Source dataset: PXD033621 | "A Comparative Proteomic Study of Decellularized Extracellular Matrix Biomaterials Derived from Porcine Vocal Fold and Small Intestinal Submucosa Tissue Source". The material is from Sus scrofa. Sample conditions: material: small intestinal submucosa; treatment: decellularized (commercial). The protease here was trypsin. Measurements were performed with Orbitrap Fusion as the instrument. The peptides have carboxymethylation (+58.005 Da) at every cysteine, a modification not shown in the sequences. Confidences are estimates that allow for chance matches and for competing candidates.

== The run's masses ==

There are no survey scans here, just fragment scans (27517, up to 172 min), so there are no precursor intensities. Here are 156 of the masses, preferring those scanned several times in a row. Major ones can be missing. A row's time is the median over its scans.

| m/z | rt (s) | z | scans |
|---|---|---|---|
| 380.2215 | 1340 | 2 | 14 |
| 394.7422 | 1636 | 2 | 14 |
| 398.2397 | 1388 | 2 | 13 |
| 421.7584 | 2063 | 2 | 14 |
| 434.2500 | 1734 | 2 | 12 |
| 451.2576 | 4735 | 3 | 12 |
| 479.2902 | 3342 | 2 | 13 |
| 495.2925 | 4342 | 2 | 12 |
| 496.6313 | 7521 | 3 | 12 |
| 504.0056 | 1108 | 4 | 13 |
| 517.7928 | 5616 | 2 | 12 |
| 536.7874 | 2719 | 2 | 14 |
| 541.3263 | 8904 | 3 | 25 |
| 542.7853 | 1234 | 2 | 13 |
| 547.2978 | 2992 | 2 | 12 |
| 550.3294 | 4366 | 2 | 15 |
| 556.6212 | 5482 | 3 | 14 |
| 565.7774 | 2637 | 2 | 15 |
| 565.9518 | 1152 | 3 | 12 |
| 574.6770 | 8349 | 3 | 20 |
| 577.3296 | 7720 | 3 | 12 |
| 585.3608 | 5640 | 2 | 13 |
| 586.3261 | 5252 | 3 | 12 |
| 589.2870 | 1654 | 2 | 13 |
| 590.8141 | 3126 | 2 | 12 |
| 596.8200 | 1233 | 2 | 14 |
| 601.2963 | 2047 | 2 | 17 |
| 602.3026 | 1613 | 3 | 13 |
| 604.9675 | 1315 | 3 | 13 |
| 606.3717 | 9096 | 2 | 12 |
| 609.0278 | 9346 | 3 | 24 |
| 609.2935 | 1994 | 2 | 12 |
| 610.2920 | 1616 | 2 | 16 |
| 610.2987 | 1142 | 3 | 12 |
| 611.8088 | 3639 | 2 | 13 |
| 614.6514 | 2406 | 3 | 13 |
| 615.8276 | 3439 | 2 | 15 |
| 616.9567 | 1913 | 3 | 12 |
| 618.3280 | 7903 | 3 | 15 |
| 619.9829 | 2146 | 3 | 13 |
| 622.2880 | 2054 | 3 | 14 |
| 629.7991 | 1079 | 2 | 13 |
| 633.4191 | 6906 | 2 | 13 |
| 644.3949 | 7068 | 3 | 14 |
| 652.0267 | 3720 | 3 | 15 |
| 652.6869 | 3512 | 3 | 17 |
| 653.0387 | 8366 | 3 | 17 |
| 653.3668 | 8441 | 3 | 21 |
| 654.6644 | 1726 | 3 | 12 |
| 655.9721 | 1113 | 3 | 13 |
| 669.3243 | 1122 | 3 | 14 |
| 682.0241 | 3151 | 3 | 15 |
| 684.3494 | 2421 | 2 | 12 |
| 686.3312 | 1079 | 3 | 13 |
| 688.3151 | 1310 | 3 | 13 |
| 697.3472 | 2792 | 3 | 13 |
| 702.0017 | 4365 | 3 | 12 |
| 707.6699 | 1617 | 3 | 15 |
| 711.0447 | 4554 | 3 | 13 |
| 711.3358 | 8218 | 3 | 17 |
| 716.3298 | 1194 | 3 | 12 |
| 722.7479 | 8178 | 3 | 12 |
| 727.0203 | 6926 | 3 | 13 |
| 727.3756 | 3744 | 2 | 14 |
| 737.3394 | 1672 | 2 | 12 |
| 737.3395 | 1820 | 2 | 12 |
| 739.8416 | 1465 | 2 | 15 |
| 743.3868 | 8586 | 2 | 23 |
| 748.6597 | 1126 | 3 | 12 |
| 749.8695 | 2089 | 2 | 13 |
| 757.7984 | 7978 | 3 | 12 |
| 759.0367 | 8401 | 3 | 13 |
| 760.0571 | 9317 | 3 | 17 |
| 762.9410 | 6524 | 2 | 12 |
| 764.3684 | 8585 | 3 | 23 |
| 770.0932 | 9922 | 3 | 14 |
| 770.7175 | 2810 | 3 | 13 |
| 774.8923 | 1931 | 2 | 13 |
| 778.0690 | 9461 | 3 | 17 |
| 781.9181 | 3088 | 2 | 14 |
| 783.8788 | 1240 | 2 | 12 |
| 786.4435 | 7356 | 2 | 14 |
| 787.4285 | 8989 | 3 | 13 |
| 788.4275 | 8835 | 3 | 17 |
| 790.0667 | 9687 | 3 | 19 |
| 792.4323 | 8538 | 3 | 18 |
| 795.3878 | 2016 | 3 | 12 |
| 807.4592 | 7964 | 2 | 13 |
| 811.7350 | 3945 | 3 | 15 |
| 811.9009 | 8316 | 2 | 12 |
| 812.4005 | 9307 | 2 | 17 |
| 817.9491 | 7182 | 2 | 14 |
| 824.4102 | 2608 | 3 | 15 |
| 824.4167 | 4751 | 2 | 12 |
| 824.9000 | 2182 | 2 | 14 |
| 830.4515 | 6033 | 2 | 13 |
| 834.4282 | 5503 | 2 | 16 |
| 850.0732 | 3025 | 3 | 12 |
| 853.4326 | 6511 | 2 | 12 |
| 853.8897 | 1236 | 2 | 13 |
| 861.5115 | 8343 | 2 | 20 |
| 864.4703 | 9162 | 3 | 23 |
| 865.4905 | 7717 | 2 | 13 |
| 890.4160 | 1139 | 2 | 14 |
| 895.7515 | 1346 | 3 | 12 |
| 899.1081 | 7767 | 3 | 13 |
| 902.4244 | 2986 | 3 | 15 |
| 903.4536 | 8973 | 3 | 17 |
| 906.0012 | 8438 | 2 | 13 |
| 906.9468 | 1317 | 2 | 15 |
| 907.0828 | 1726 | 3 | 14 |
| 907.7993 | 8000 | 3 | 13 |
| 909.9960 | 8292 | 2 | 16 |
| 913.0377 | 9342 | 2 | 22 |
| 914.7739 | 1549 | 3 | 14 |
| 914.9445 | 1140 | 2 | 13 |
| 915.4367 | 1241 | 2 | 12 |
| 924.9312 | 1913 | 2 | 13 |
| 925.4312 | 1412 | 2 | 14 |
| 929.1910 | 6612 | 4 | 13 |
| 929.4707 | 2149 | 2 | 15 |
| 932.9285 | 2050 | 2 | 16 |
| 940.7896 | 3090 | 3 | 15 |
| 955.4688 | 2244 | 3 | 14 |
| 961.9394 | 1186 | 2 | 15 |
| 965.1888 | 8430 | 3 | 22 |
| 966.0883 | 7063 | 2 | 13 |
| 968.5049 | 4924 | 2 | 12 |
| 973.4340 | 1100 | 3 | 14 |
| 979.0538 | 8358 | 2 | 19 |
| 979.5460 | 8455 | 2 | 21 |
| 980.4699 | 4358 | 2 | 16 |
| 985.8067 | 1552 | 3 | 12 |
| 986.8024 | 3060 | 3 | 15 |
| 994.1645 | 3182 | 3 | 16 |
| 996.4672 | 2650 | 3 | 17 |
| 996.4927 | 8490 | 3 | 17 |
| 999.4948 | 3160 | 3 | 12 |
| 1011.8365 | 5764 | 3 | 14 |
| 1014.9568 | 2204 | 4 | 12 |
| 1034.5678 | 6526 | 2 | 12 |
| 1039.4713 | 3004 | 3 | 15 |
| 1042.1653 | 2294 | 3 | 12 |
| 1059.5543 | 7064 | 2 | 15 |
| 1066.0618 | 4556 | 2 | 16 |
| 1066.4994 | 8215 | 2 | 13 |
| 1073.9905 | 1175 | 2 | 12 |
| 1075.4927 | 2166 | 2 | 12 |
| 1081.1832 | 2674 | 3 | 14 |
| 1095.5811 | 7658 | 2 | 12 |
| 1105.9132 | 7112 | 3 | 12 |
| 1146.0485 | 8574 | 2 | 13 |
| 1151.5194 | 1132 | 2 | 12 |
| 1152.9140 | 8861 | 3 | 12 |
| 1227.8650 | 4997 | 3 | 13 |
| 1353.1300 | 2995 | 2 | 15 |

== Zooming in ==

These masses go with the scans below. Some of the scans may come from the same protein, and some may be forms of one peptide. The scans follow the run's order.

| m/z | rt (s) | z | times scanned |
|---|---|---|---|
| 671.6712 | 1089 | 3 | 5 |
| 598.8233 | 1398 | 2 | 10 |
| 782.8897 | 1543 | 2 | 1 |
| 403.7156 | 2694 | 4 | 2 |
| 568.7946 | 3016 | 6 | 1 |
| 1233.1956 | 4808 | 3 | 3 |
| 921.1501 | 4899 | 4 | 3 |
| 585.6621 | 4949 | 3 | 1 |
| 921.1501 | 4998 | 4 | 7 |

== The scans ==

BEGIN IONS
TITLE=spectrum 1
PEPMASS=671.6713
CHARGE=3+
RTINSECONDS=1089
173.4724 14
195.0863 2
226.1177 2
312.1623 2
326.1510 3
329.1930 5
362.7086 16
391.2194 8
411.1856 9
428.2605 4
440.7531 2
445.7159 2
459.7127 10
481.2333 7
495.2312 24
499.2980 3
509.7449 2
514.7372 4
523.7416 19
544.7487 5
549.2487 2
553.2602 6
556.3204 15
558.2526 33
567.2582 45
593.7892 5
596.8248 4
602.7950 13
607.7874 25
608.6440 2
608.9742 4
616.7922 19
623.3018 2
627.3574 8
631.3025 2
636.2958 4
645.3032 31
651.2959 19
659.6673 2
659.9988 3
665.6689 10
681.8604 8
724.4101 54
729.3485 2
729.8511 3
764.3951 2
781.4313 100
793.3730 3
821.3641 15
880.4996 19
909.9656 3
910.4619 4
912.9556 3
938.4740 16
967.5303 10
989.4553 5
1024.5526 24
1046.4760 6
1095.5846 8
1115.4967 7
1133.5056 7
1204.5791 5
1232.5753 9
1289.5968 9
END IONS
Annotation: 329.1930 [y3 +GPR]; 428.2605 [y4 +V]; 499.2980 [y5 +A]; 556.3204 [y6 +G]; 627.3574 [y7 +A]; 724.4101 [y8 +P]; 362.7086 [y8++]; 781.4313 [y9 +G]; 391.2194 [y9++]; 880.4996 [y10 +V]; 440.7531 [y10++]; 967.5303 [y11 +S]; 1024.5526 [y12 +G]; 1095.5846 [y13 +A]; 596.8248 [y14++ +P]; 681.8604 [y16++ +P[+15.9949]G]; 909.9656 [y20++]; 938.4740 [y21++ +G]; 195.0863 [b2 +HG]; 651.2959 [b6]; 326.1510 [b6++]; 821.3641 [b8 +P[+15.9949]G]; 411.1856 [b8++]; 459.7127 [b9++ +P]; 989.4553 [b10 +A]; 495.2312 [b10++]; 1046.4760 [b11 +G]; 523.7416 [b11++]; 1133.5056 [b12 +S]; 567.2582 [b12++]; 1232.5753 [b13 +V]; 616.7922 [b13++]; 1289.5968 [b14 +G]; 645.3032 [b14++]; 729.3485 [b16++ +PA]; 793.3730 [b18++ +GA]; 514.7372 [b11-H2O++]; 1115.4967 [b12-H2O]; 558.2526 [b12-H2O++]; 607.7874 [b13-H2O++]; 636.2958 [b14-H2O++]; 623.3018 [a6]; 1204.5791 [a13]; 665.6689 [precursor-H2O+++]; 226.1177 [internal GPA]; 729.8511 [b16++ M+1]; 910.4619 [y20++ M+1]
Rank 1: HGNRGEP[+15.9949]GPAGSVGPAGAVGPR, probability 75% / anything else, probability 25%

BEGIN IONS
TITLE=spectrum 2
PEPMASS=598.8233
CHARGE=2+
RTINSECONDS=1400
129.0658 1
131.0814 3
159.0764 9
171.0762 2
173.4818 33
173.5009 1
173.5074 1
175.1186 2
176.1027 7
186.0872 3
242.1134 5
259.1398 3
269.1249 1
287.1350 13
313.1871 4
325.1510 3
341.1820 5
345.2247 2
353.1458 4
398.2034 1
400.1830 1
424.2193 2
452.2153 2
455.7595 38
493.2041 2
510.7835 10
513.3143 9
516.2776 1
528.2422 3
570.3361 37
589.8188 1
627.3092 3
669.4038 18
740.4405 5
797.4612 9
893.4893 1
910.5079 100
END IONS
Annotation: 175.1186 [y1 +R]; 345.2247 [y3 +GI]; 513.3143 [y5 +PA]; 570.3361 [y6 +G]; 669.4038 [y7 +V]; 740.4405 [y8 +A]; 797.4612 [y9 +G]; 910.5079 [y10 +P[+15.9949]]; 455.7595 [y10++]; 159.0764 [b2 +TG]; 287.1350 [b3 +Q]; 400.1830 [b4 +P[+15.9949]]; 528.2422 [b6 +GA]; 627.3092 [b7 +V]; 893.4893 [y10-NH3]; 269.1249 [b3-H2O]; 131.0814 [a2]; 259.1398 [a3]; 589.8188 [precursor-H2O++]; 129.0658 [internal GA]; 171.0762 [internal P[+15.9949]G]; 186.0872 [internal GQ]; 242.1134 [internal QP[+15.9949]]; 341.1820 [internal P[+15.9949]GAV]; 398.2034 [internal P[+15.9949]GAVG]
Rank 1: TGQP[+15.9949]GAVGPAGIR, probability 90%

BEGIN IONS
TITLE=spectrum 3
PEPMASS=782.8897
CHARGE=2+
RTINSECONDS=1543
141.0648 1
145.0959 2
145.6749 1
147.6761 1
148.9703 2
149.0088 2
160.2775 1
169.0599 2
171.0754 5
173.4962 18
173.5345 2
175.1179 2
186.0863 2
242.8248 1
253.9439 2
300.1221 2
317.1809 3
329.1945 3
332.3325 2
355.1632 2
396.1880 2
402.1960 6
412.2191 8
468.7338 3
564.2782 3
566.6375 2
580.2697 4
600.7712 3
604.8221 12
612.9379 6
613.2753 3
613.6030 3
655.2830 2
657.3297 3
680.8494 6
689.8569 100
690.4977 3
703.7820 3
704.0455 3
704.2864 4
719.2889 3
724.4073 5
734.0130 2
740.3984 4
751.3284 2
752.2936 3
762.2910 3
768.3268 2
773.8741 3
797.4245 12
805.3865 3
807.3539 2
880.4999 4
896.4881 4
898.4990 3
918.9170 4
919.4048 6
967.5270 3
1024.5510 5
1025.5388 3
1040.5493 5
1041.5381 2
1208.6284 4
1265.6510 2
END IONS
Annotation: 175.1179 [y1 +R]; 329.1945 [y3 +GP]; 740.3984 [y8]; 797.4245 [y9 +G]; 896.4881 [y10 +V]; 1040.5493 [y12 +GS]; 1208.6284 [y14 +PA]; 604.8221 [y14++]; 1265.6510 [y15 +G]; 689.8569 [y16++ +P[+15.9949]]; 300.1221 [b3 +GEP[+15.9949]]; 680.8494 [y16-H2O++]; 169.0599 [b2-H2O]; 807.3539 [b10-H2O]; 773.8741 [precursor-H2O++]; 171.0754 [internal P[+15.9949]G]; 396.1880 [internal P[+15.9949]GPAG]; 412.2191 [internal PAGSV]
Rank 1: GEP[+15.9949]GPAGSVGP[+15.9949]AGAVGPR, probability 50% / GEP[+15.9949]GP[+15.9949]AGSVGPAGAVGPR, probability 20% / anything else, probability 30%

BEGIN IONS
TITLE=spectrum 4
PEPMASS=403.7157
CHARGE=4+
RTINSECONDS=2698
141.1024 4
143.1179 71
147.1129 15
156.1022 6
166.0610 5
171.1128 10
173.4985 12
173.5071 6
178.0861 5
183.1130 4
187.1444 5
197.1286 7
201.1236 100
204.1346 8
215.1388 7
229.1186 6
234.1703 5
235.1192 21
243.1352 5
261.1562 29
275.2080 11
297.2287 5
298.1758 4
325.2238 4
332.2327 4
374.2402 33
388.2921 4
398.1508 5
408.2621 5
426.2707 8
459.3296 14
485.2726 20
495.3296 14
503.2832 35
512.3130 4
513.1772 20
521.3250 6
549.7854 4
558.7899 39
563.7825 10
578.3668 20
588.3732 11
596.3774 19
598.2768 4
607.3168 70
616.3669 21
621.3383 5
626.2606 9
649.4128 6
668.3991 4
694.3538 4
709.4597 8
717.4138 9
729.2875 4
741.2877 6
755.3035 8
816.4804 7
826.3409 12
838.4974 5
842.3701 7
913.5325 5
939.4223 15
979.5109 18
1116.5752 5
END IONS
Annotation: 147.1129 [y1 +K]; 275.2080 [y2 +K]; 388.2921 [y3 +L]; 459.3296 [y4 +A]; 588.3732 [y5 +E]; 816.4804 [y7 +DI]; 979.5109 [y8 +M[+31.9898]]; 1116.5752 [y9 +H]; 558.7899 [y9++]; 607.3168 [y10++ +P]; 171.1128 [b2 +AV]; 549.7854 [y9-H2O++]; 143.1179 [a2]; 398.1508 [internal PHM[+31.9898]]; 513.1772 [internal PHM[+31.9898]D]; 626.2606 [internal PHM[+31.9898]DI]; 755.3035 [internal PHM[+31.9898]DIE]
Rank 1: AVDIPHM[+31.9898]DIEALKK, probability 90%

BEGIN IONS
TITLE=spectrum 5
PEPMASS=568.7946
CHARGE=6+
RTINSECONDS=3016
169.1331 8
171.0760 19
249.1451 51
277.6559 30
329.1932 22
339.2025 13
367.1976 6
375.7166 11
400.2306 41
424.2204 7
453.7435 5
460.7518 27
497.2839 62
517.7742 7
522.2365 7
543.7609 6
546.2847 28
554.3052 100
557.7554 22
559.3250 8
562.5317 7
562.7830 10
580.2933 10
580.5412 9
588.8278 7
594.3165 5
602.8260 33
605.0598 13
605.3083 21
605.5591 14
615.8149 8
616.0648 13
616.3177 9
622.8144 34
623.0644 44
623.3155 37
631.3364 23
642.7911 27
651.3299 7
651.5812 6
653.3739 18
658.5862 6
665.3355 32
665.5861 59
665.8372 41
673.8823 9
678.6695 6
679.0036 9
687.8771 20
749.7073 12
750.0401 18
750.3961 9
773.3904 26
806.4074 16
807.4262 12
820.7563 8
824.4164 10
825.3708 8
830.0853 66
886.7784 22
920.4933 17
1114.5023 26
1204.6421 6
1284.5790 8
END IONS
Annotation: nothing assigned
Rank 1: not identified

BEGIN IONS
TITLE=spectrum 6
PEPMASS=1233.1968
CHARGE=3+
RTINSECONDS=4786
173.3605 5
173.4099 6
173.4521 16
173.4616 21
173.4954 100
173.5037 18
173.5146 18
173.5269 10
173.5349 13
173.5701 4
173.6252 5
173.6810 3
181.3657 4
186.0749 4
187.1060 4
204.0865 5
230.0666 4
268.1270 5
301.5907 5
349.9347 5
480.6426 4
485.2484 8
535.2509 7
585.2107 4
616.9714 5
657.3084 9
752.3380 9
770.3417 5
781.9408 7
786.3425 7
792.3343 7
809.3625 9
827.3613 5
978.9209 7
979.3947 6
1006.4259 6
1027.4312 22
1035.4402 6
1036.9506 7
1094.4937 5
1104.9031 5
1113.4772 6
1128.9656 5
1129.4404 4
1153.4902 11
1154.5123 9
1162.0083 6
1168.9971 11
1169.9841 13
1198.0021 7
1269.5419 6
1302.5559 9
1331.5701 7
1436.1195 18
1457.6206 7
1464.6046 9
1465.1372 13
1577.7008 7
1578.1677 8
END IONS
Annotation: nothing assigned
Rank 1: no peptide assigned

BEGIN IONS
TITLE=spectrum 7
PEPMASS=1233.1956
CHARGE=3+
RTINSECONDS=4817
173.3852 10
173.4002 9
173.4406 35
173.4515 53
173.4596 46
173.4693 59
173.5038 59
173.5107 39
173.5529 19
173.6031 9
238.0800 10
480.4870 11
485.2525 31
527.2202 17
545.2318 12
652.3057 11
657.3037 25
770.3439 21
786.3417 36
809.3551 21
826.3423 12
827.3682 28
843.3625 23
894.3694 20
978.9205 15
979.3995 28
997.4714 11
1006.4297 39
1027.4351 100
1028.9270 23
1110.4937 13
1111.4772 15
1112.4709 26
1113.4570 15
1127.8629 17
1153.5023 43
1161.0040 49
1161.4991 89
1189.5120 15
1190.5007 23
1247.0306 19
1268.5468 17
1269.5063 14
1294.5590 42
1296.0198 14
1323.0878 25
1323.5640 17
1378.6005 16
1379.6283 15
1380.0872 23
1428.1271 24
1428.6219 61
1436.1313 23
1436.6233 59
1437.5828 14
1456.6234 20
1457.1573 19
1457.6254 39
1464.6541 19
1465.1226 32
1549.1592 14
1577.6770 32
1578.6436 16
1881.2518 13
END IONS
Annotation: 485.2525 [y3 +FYR]; 657.3037 [y5 +GD]; 786.3417 [y6 +E]; 1006.4297 [y8 +GY]; 1153.5023 [y9 +F]; 1268.5468 [y10 +D]; 978.9205 [y18++]; 1027.4351 [y19++ +P]; 1112.4709 [y21++ +P[+15.9949]G]; 1161.0040 [y22++ +P]; 1189.5120 [y23++ +G]; 1294.5590 [y25++ +P[+15.9949]P]; 1323.0878 [y26++ +G]; 1436.1313 [y28++ +P[+15.9949]P[+15.9949]]; 1464.6541 [y29++ +G]; 545.2318 [b6]; 770.3439 [b9 +GPA]; 827.3682 [b10 +G]; 1110.4937 [b13 +P[+15.9949]P[+15.9949]G]; 527.2202 [b6-H2O]; 809.3551 [b10-H2O]; 1456.6234 [b17-H2O]; 1457.6254 [b17-NH3]; 1161.4991 [y22++ M+1]; 1436.6233 [y28++ M+1]
Rank 1: GSQGSQGPAGP[+15.9949]P[+15.9949]GP[+15.9949]PGPP[+15.9949]GPP[+15.9949]GPSGGGYDFGYEGDFYR, probability 35% / anything else, probability 65%

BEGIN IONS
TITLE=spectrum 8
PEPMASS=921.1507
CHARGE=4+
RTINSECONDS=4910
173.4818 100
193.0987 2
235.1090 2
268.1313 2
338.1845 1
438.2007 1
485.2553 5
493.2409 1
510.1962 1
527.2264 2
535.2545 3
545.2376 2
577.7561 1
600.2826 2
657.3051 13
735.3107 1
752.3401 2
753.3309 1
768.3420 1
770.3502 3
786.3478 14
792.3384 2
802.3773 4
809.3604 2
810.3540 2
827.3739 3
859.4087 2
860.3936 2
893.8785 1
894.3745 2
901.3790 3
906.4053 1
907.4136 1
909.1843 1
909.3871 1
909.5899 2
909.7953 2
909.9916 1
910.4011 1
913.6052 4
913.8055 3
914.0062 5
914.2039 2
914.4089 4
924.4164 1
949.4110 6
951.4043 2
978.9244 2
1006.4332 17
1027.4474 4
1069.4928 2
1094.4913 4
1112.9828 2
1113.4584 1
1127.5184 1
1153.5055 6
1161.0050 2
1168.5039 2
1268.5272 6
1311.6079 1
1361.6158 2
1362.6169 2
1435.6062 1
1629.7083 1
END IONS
Annotation: 338.1845 [y2 +YR]; 485.2553 [y3 +F]; 600.2826 [y4 +D]; 657.3051 [y5 +G]; 786.3478 [y6 +E]; 949.4110 [y7 +Y]; 1006.4332 [y8 +G]; 1153.5055 [y9 +F]; 1268.5272 [y10 +D]; 893.8785 [y16++]; 978.9244 [y18++ +P[+15.9949]G]; 1027.4474 [y19++ +P]; 1161.0050 [y22++ +PP[+15.9949]G]; 545.2376 [b6]; 770.3502 [b9 +GPA]; 827.3739 [b10 +G]; 924.4164 [b11 +P]; 1094.4913 [b13 +P[+15.9949]G]; 1361.6158 [b16 +P[+15.9949]PG]; 768.3420 [y6-H2O]; 527.2264 [b6-H2O]; 752.3401 [b9-H2O]; 753.3309 [b9-NH3]; 809.3604 [b10-H2O]; 810.3540 [b10-NH3]; 906.4053 [b11-H2O]; 268.1313 [internal GPP[+15.9949]]; 438.2007 [internal P[+15.9949]GP[+15.9949]PG]; 493.2409 [internal PAGPP[+15.9949]G]; 535.2545 [internal PP[+15.9949]GP[+15.9949]PG]; 894.3745 [y16++ M+1]; 907.4136 [b11-H2O M+1]; 1362.6169 [b16 M+1]
Rank 1: GSQGSQGPAGPP[+15.9949]GP[+15.9949]PGPP[+15.9949]GPP[+15.9949]GPSGGGYDFGYEGDFYR, probability 20% / GSQGSQGPAGPP[+15.9949]GPP[+15.9949]GP[+15.9949]PGPP[+15.9949]GPSGGGYDFGYEGDFYR, probability 20% / anything else, probability 60%

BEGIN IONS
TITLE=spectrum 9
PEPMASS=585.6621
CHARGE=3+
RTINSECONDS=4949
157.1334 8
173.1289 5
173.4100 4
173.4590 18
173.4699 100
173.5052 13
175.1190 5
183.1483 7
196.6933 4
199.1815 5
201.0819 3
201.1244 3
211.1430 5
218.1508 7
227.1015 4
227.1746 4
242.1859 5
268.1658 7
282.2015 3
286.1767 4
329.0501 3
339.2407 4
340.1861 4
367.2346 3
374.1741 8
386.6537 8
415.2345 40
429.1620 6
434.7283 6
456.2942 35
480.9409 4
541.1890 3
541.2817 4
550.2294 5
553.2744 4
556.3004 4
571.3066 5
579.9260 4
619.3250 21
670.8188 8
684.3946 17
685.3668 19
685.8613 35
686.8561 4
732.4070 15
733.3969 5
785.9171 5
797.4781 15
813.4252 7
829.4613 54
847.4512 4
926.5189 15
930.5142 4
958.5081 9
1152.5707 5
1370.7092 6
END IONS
Annotation: 175.1190 [y1 +R]; 456.2942 [y4 +PAI]; 619.3250 [y5 +M[+31.9898]]; 732.4070 [y6 +L]; 829.4613 [y7 +P]; 415.2345 [y7++]; 958.5081 [y8 +E]; 242.1859 [b2 +LK]; 571.3066 [b5 +EAE]; 684.3946 [b6 +L]; 797.4781 [b7 +L]; 926.5189 [b8 +E]; 340.1861 [internal LEP]; 374.1741 [internal PLM[+31.9898]]
Rank 1: LKEAELLEPLM[+31.9898]PAIR, probability 90%

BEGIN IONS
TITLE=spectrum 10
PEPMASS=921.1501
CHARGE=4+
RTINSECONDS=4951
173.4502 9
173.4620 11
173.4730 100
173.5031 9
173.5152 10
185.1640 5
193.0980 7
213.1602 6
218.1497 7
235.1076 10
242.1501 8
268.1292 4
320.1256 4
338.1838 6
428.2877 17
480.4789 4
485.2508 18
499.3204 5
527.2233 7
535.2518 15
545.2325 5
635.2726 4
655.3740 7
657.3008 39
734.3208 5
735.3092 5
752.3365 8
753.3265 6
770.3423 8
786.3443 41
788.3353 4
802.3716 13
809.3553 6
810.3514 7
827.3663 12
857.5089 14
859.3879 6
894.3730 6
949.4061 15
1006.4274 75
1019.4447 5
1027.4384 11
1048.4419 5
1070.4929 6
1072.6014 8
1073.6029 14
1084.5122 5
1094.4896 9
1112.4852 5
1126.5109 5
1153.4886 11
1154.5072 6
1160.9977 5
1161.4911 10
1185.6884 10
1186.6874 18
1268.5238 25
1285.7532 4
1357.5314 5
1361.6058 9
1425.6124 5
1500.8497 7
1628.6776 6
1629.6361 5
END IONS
Annotation: 338.1838 [y2 +YR]; 485.2508 [y3 +F]; 657.3008 [y5 +GD]; 786.3443 [y6 +E]; 949.4061 [y7 +Y]; 1006.4274 [y8 +G]; 1153.4886 [y9 +F]; 1268.5238 [y10 +D]; 1027.4384 [y19++]; 1160.9977 [y22++ +PP[+15.9949]G]; 545.2325 [b6]; 770.3423 [b9 +GPA]; 827.3663 [b10 +G]; 1094.4896 [b13 +PP[+15.9949]G]; 1361.6058 [b16 +P[+15.9949]PG]; 527.2233 [b6-H2O]; 752.3365 [b9-H2O]; 753.3265 [b9-NH3]; 809.3553 [b10-H2O]; 1019.4447 [b12-H2O]; 268.1292 [internal GPP[+15.9949]]; 320.1256 [internal DFG]; 535.2518 [internal PP[+15.9949]GP[+15.9949]PG]; 1161.4911 [y22++ M+1]
Rank 1: GSQGSQGPAGPP[+15.9949]GP[+15.9949]PGPP[+15.9949]GPP[+15.9949]GPSGGGYDFGYEGDFYR, probability 15% / GSQGSQGPAGP[+15.9949]PGPP[+15.9949]GPP[+15.9949]GPP[+15.9949]GPSGGGYDFGYEGDFYR, probability 15% / anything else, probability 70%

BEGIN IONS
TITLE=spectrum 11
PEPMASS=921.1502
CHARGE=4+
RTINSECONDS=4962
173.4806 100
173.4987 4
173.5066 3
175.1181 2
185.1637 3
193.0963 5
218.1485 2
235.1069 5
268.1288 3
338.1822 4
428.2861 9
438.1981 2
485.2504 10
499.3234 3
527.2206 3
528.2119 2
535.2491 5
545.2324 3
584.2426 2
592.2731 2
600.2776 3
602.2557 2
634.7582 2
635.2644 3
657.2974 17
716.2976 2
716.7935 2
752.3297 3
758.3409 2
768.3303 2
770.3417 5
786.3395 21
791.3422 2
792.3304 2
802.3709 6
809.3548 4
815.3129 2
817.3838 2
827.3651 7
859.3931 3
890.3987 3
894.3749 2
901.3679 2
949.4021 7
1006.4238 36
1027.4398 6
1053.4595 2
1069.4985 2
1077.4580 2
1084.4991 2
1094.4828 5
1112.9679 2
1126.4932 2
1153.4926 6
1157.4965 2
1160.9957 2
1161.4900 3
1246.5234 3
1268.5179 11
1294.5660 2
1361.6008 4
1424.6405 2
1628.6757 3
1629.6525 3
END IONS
Annotation: 175.1181 [y1 +R]; 338.1822 [y2 +Y]; 485.2504 [y3 +F]; 600.2776 [y4 +D]; 657.2974 [y5 +G]; 786.3395 [y6 +E]; 949.4021 [y7 +Y]; 1006.4238 [y8 +G]; 1153.4926 [y9 +F]; 1268.5179 [y10 +D]; 634.7582 [y10++]; 716.2976 [y11++ +Y]; 1027.4398 [y19++]; 1160.9957 [y22++ +PP[+15.9949]G]; 1294.5660 [y25++ +PP[+15.9949]G]; 545.2324 [b6]; 602.2557 [b7 +G]; 770.3417 [b9 +PA]; 827.3651 [b10 +G]; 1094.4828 [b13 +PP[+15.9949]G]; 1361.6008 [b16 +PP[+15.9949]G]; 768.3303 [y6-H2O]; 527.2206 [b6-H2O]; 584.2426 [b7-H2O]; 752.3297 [b9-H2O]; 809.3548 [b10-H2O]; 1077.4580 [b13-NH3]; 268.1288 [internal GPP[+15.9949]]; 438.1981 [internal P[+15.9949]GPP[+15.9949]G]; 535.2491 [internal PP[+15.9949]GPP[+15.9949]G]; 716.7935 [y11++ M+1]; 1161.4900 [y22++ M+1]
Rank 1: GSQGSQGPAGPP[+15.9949]GPP[+15.9949]GPP[+15.9949]GP[+15.9949]PGPSGGGYDFGYEGDFYR, probability 15% / GSQGSQGPAGPP[+15.9949]GPP[+15.9949]GP[+15.9949]PGPP[+15.9949]GPSGGGYDFGYEGDFYR, probability 15% / anything else, probability 70%

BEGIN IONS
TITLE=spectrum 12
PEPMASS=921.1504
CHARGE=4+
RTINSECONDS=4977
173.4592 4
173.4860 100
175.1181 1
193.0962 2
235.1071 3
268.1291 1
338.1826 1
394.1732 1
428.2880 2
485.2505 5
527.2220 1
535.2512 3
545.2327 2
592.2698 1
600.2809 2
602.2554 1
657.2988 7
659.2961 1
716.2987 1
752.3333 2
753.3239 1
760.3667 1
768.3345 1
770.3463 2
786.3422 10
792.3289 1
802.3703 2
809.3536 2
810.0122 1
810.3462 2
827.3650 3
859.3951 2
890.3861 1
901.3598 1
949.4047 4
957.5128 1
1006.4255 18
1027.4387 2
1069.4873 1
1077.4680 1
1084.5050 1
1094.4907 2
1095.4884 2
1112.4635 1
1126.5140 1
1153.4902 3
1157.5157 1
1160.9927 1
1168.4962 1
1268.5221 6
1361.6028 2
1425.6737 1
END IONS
Annotation: 175.1181 [y1 +R]; 338.1826 [y2 +Y]; 485.2505 [y3 +F]; 600.2809 [y4 +D]; 657.2988 [y5 +G]; 786.3422 [y6 +E]; 949.4047 [y7 +Y]; 1006.4255 [y8 +G]; 1153.4902 [y9 +F]; 1268.5221 [y10 +D]; 716.2987 [y11++ +Y]; 1027.4387 [y19++]; 1112.4635 [y21++ +P[+15.9949]G]; 1160.9927 [y22++ +P]; 545.2327 [b6]; 602.2554 [b7 +G]; 770.3463 [b9 +PA]; 827.3650 [b10 +G]; 1094.4907 [b13 +PP[+15.9949]G]; 1361.6028 [b16 +P[+15.9949]PG]; 768.3345 [y6-H2O]; 527.2220 [b6-H2O]; 752.3333 [b9-H2O]; 753.3239 [b9-NH3]; 809.3536 [b10-H2O]; 810.3462 [b10-NH3]; 1077.4680 [b13-NH3]; 268.1291 [internal GPP[+15.9949]]; 535.2512 [internal PP[+15.9949]GP[+15.9949]PG]; 1095.4884 [b13 M+1]
Rank 1: GSQGSQGPAGPP[+15.9949]GP[+15.9949]PGPP[+15.9949]GPP[+15.9949]GPSGGGYDFGYEGDFYR, probability 35% / GSQGSQGPAGPP[+15.9949]GPP[+15.9949]GPP[+15.9949]GP[+15.9949]PGPSGGGYDFGYEGDFYR, probability 35% / anything else, probability 30%

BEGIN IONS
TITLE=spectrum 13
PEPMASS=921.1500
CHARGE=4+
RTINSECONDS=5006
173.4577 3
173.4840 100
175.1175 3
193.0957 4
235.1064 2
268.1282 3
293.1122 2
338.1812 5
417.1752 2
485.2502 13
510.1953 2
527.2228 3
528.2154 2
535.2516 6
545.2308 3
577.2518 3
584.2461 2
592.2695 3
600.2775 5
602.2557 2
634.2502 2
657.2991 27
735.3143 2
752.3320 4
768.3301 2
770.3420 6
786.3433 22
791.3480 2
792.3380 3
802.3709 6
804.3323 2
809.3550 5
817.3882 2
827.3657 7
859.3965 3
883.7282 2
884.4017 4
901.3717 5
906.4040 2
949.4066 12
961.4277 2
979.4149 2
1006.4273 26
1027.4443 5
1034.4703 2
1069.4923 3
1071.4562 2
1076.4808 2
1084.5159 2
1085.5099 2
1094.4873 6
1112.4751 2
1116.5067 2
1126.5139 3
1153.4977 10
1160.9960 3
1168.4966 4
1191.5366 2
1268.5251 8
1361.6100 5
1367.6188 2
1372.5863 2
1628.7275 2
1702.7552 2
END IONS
Annotation: 175.1175 [y1 +R]; 338.1812 [y2 +Y]; 485.2502 [y3 +F]; 600.2775 [y4 +D]; 657.2991 [y5 +G]; 786.3433 [y6 +E]; 949.4066 [y7 +Y]; 1006.4273 [y8 +G]; 1153.4977 [y9 +F]; 577.2518 [y9++]; 1268.5251 [y10 +D]; 1027.4443 [y19++]; 1112.4751 [y21++ +P[+15.9949]G]; 1160.9960 [y22++ +P]; 417.1752 [b5]; 545.2308 [b6 +Q]; 602.2557 [b7 +G]; 770.3420 [b9 +PA]; 827.3657 [b10 +G]; 1094.4873 [b13 +PP[+15.9949]G]; 1191.5366 [b14 +P]; 1361.6100 [b16 +P[+15.9949]G]; 1628.7275 [b19 +PP[+15.9949]G]; 768.3301 [y6-H2O]; 527.2228 [b6-H2O]; 584.2461 [b7-H2O]; 752.3320 [b9-H2O]; 809.3550 [b10-H2O]; 906.4040 [b11-H2O]; 1076.4808 [b13-H2O]; 268.1282 [internal GPP[+15.9949]]; 293.1122 [internal YE]; 535.2516 [internal PP[+15.9949]GPP[+15.9949]G]
Rank 1: GSQGSQGPAGPP[+15.9949]GPP[+15.9949]GPP[+15.9949]GPP[+15.9949]GPSGGGYDFGYEGDFYR, probability 60% / anything else, probability 40%

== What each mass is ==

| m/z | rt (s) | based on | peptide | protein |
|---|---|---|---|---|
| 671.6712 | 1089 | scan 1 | HGNRGEP[+15.9949]GPAGSVGPAGAVGPR (uncertain) | COL1A2, if the peptide is right |
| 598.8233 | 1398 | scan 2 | TGQP[+15.9949]GAVGPAGIR | COL1A2 |
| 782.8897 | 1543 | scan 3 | GEP[+15.9949]GPAGSVGP[+15.9949]AGAVGPR (only a guess) | COL1A2, if the peptide is right |
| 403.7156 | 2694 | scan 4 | AVDIPHM[+31.9898]DIEALKK | RPL10A |
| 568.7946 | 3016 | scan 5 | no label | - |
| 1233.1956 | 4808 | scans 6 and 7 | GSQGSQGPAGP[+15.9949]P[+15.9949]GP[+15.9949]PGPP[+15.9949]GPP[+15.9949]GPSGGGYDFGYEGDFYR (only a guess) | COL1A2, if the peptide is right |
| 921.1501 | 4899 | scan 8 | GSQGSQGPAGPP[+15.9949]GP[+15.9949]PGPP[+15.9949]GPP[+15.9949]GPSGGGYDFGYEGDFYR (only a guess) | COL1A2, if the peptide is right |
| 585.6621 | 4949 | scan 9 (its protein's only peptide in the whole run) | LKEAELLEPLM[+31.9898]PAIR | COPB1 (rests on one peptide) |
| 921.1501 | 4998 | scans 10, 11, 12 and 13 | GSQGSQGPAGPP[+15.9949]GPP[+15.9949]GPP[+15.9949]GPP[+15.9949]GPSGGGYDFGYEGDFYR (uncertain) | COL1A2, if the peptide is right |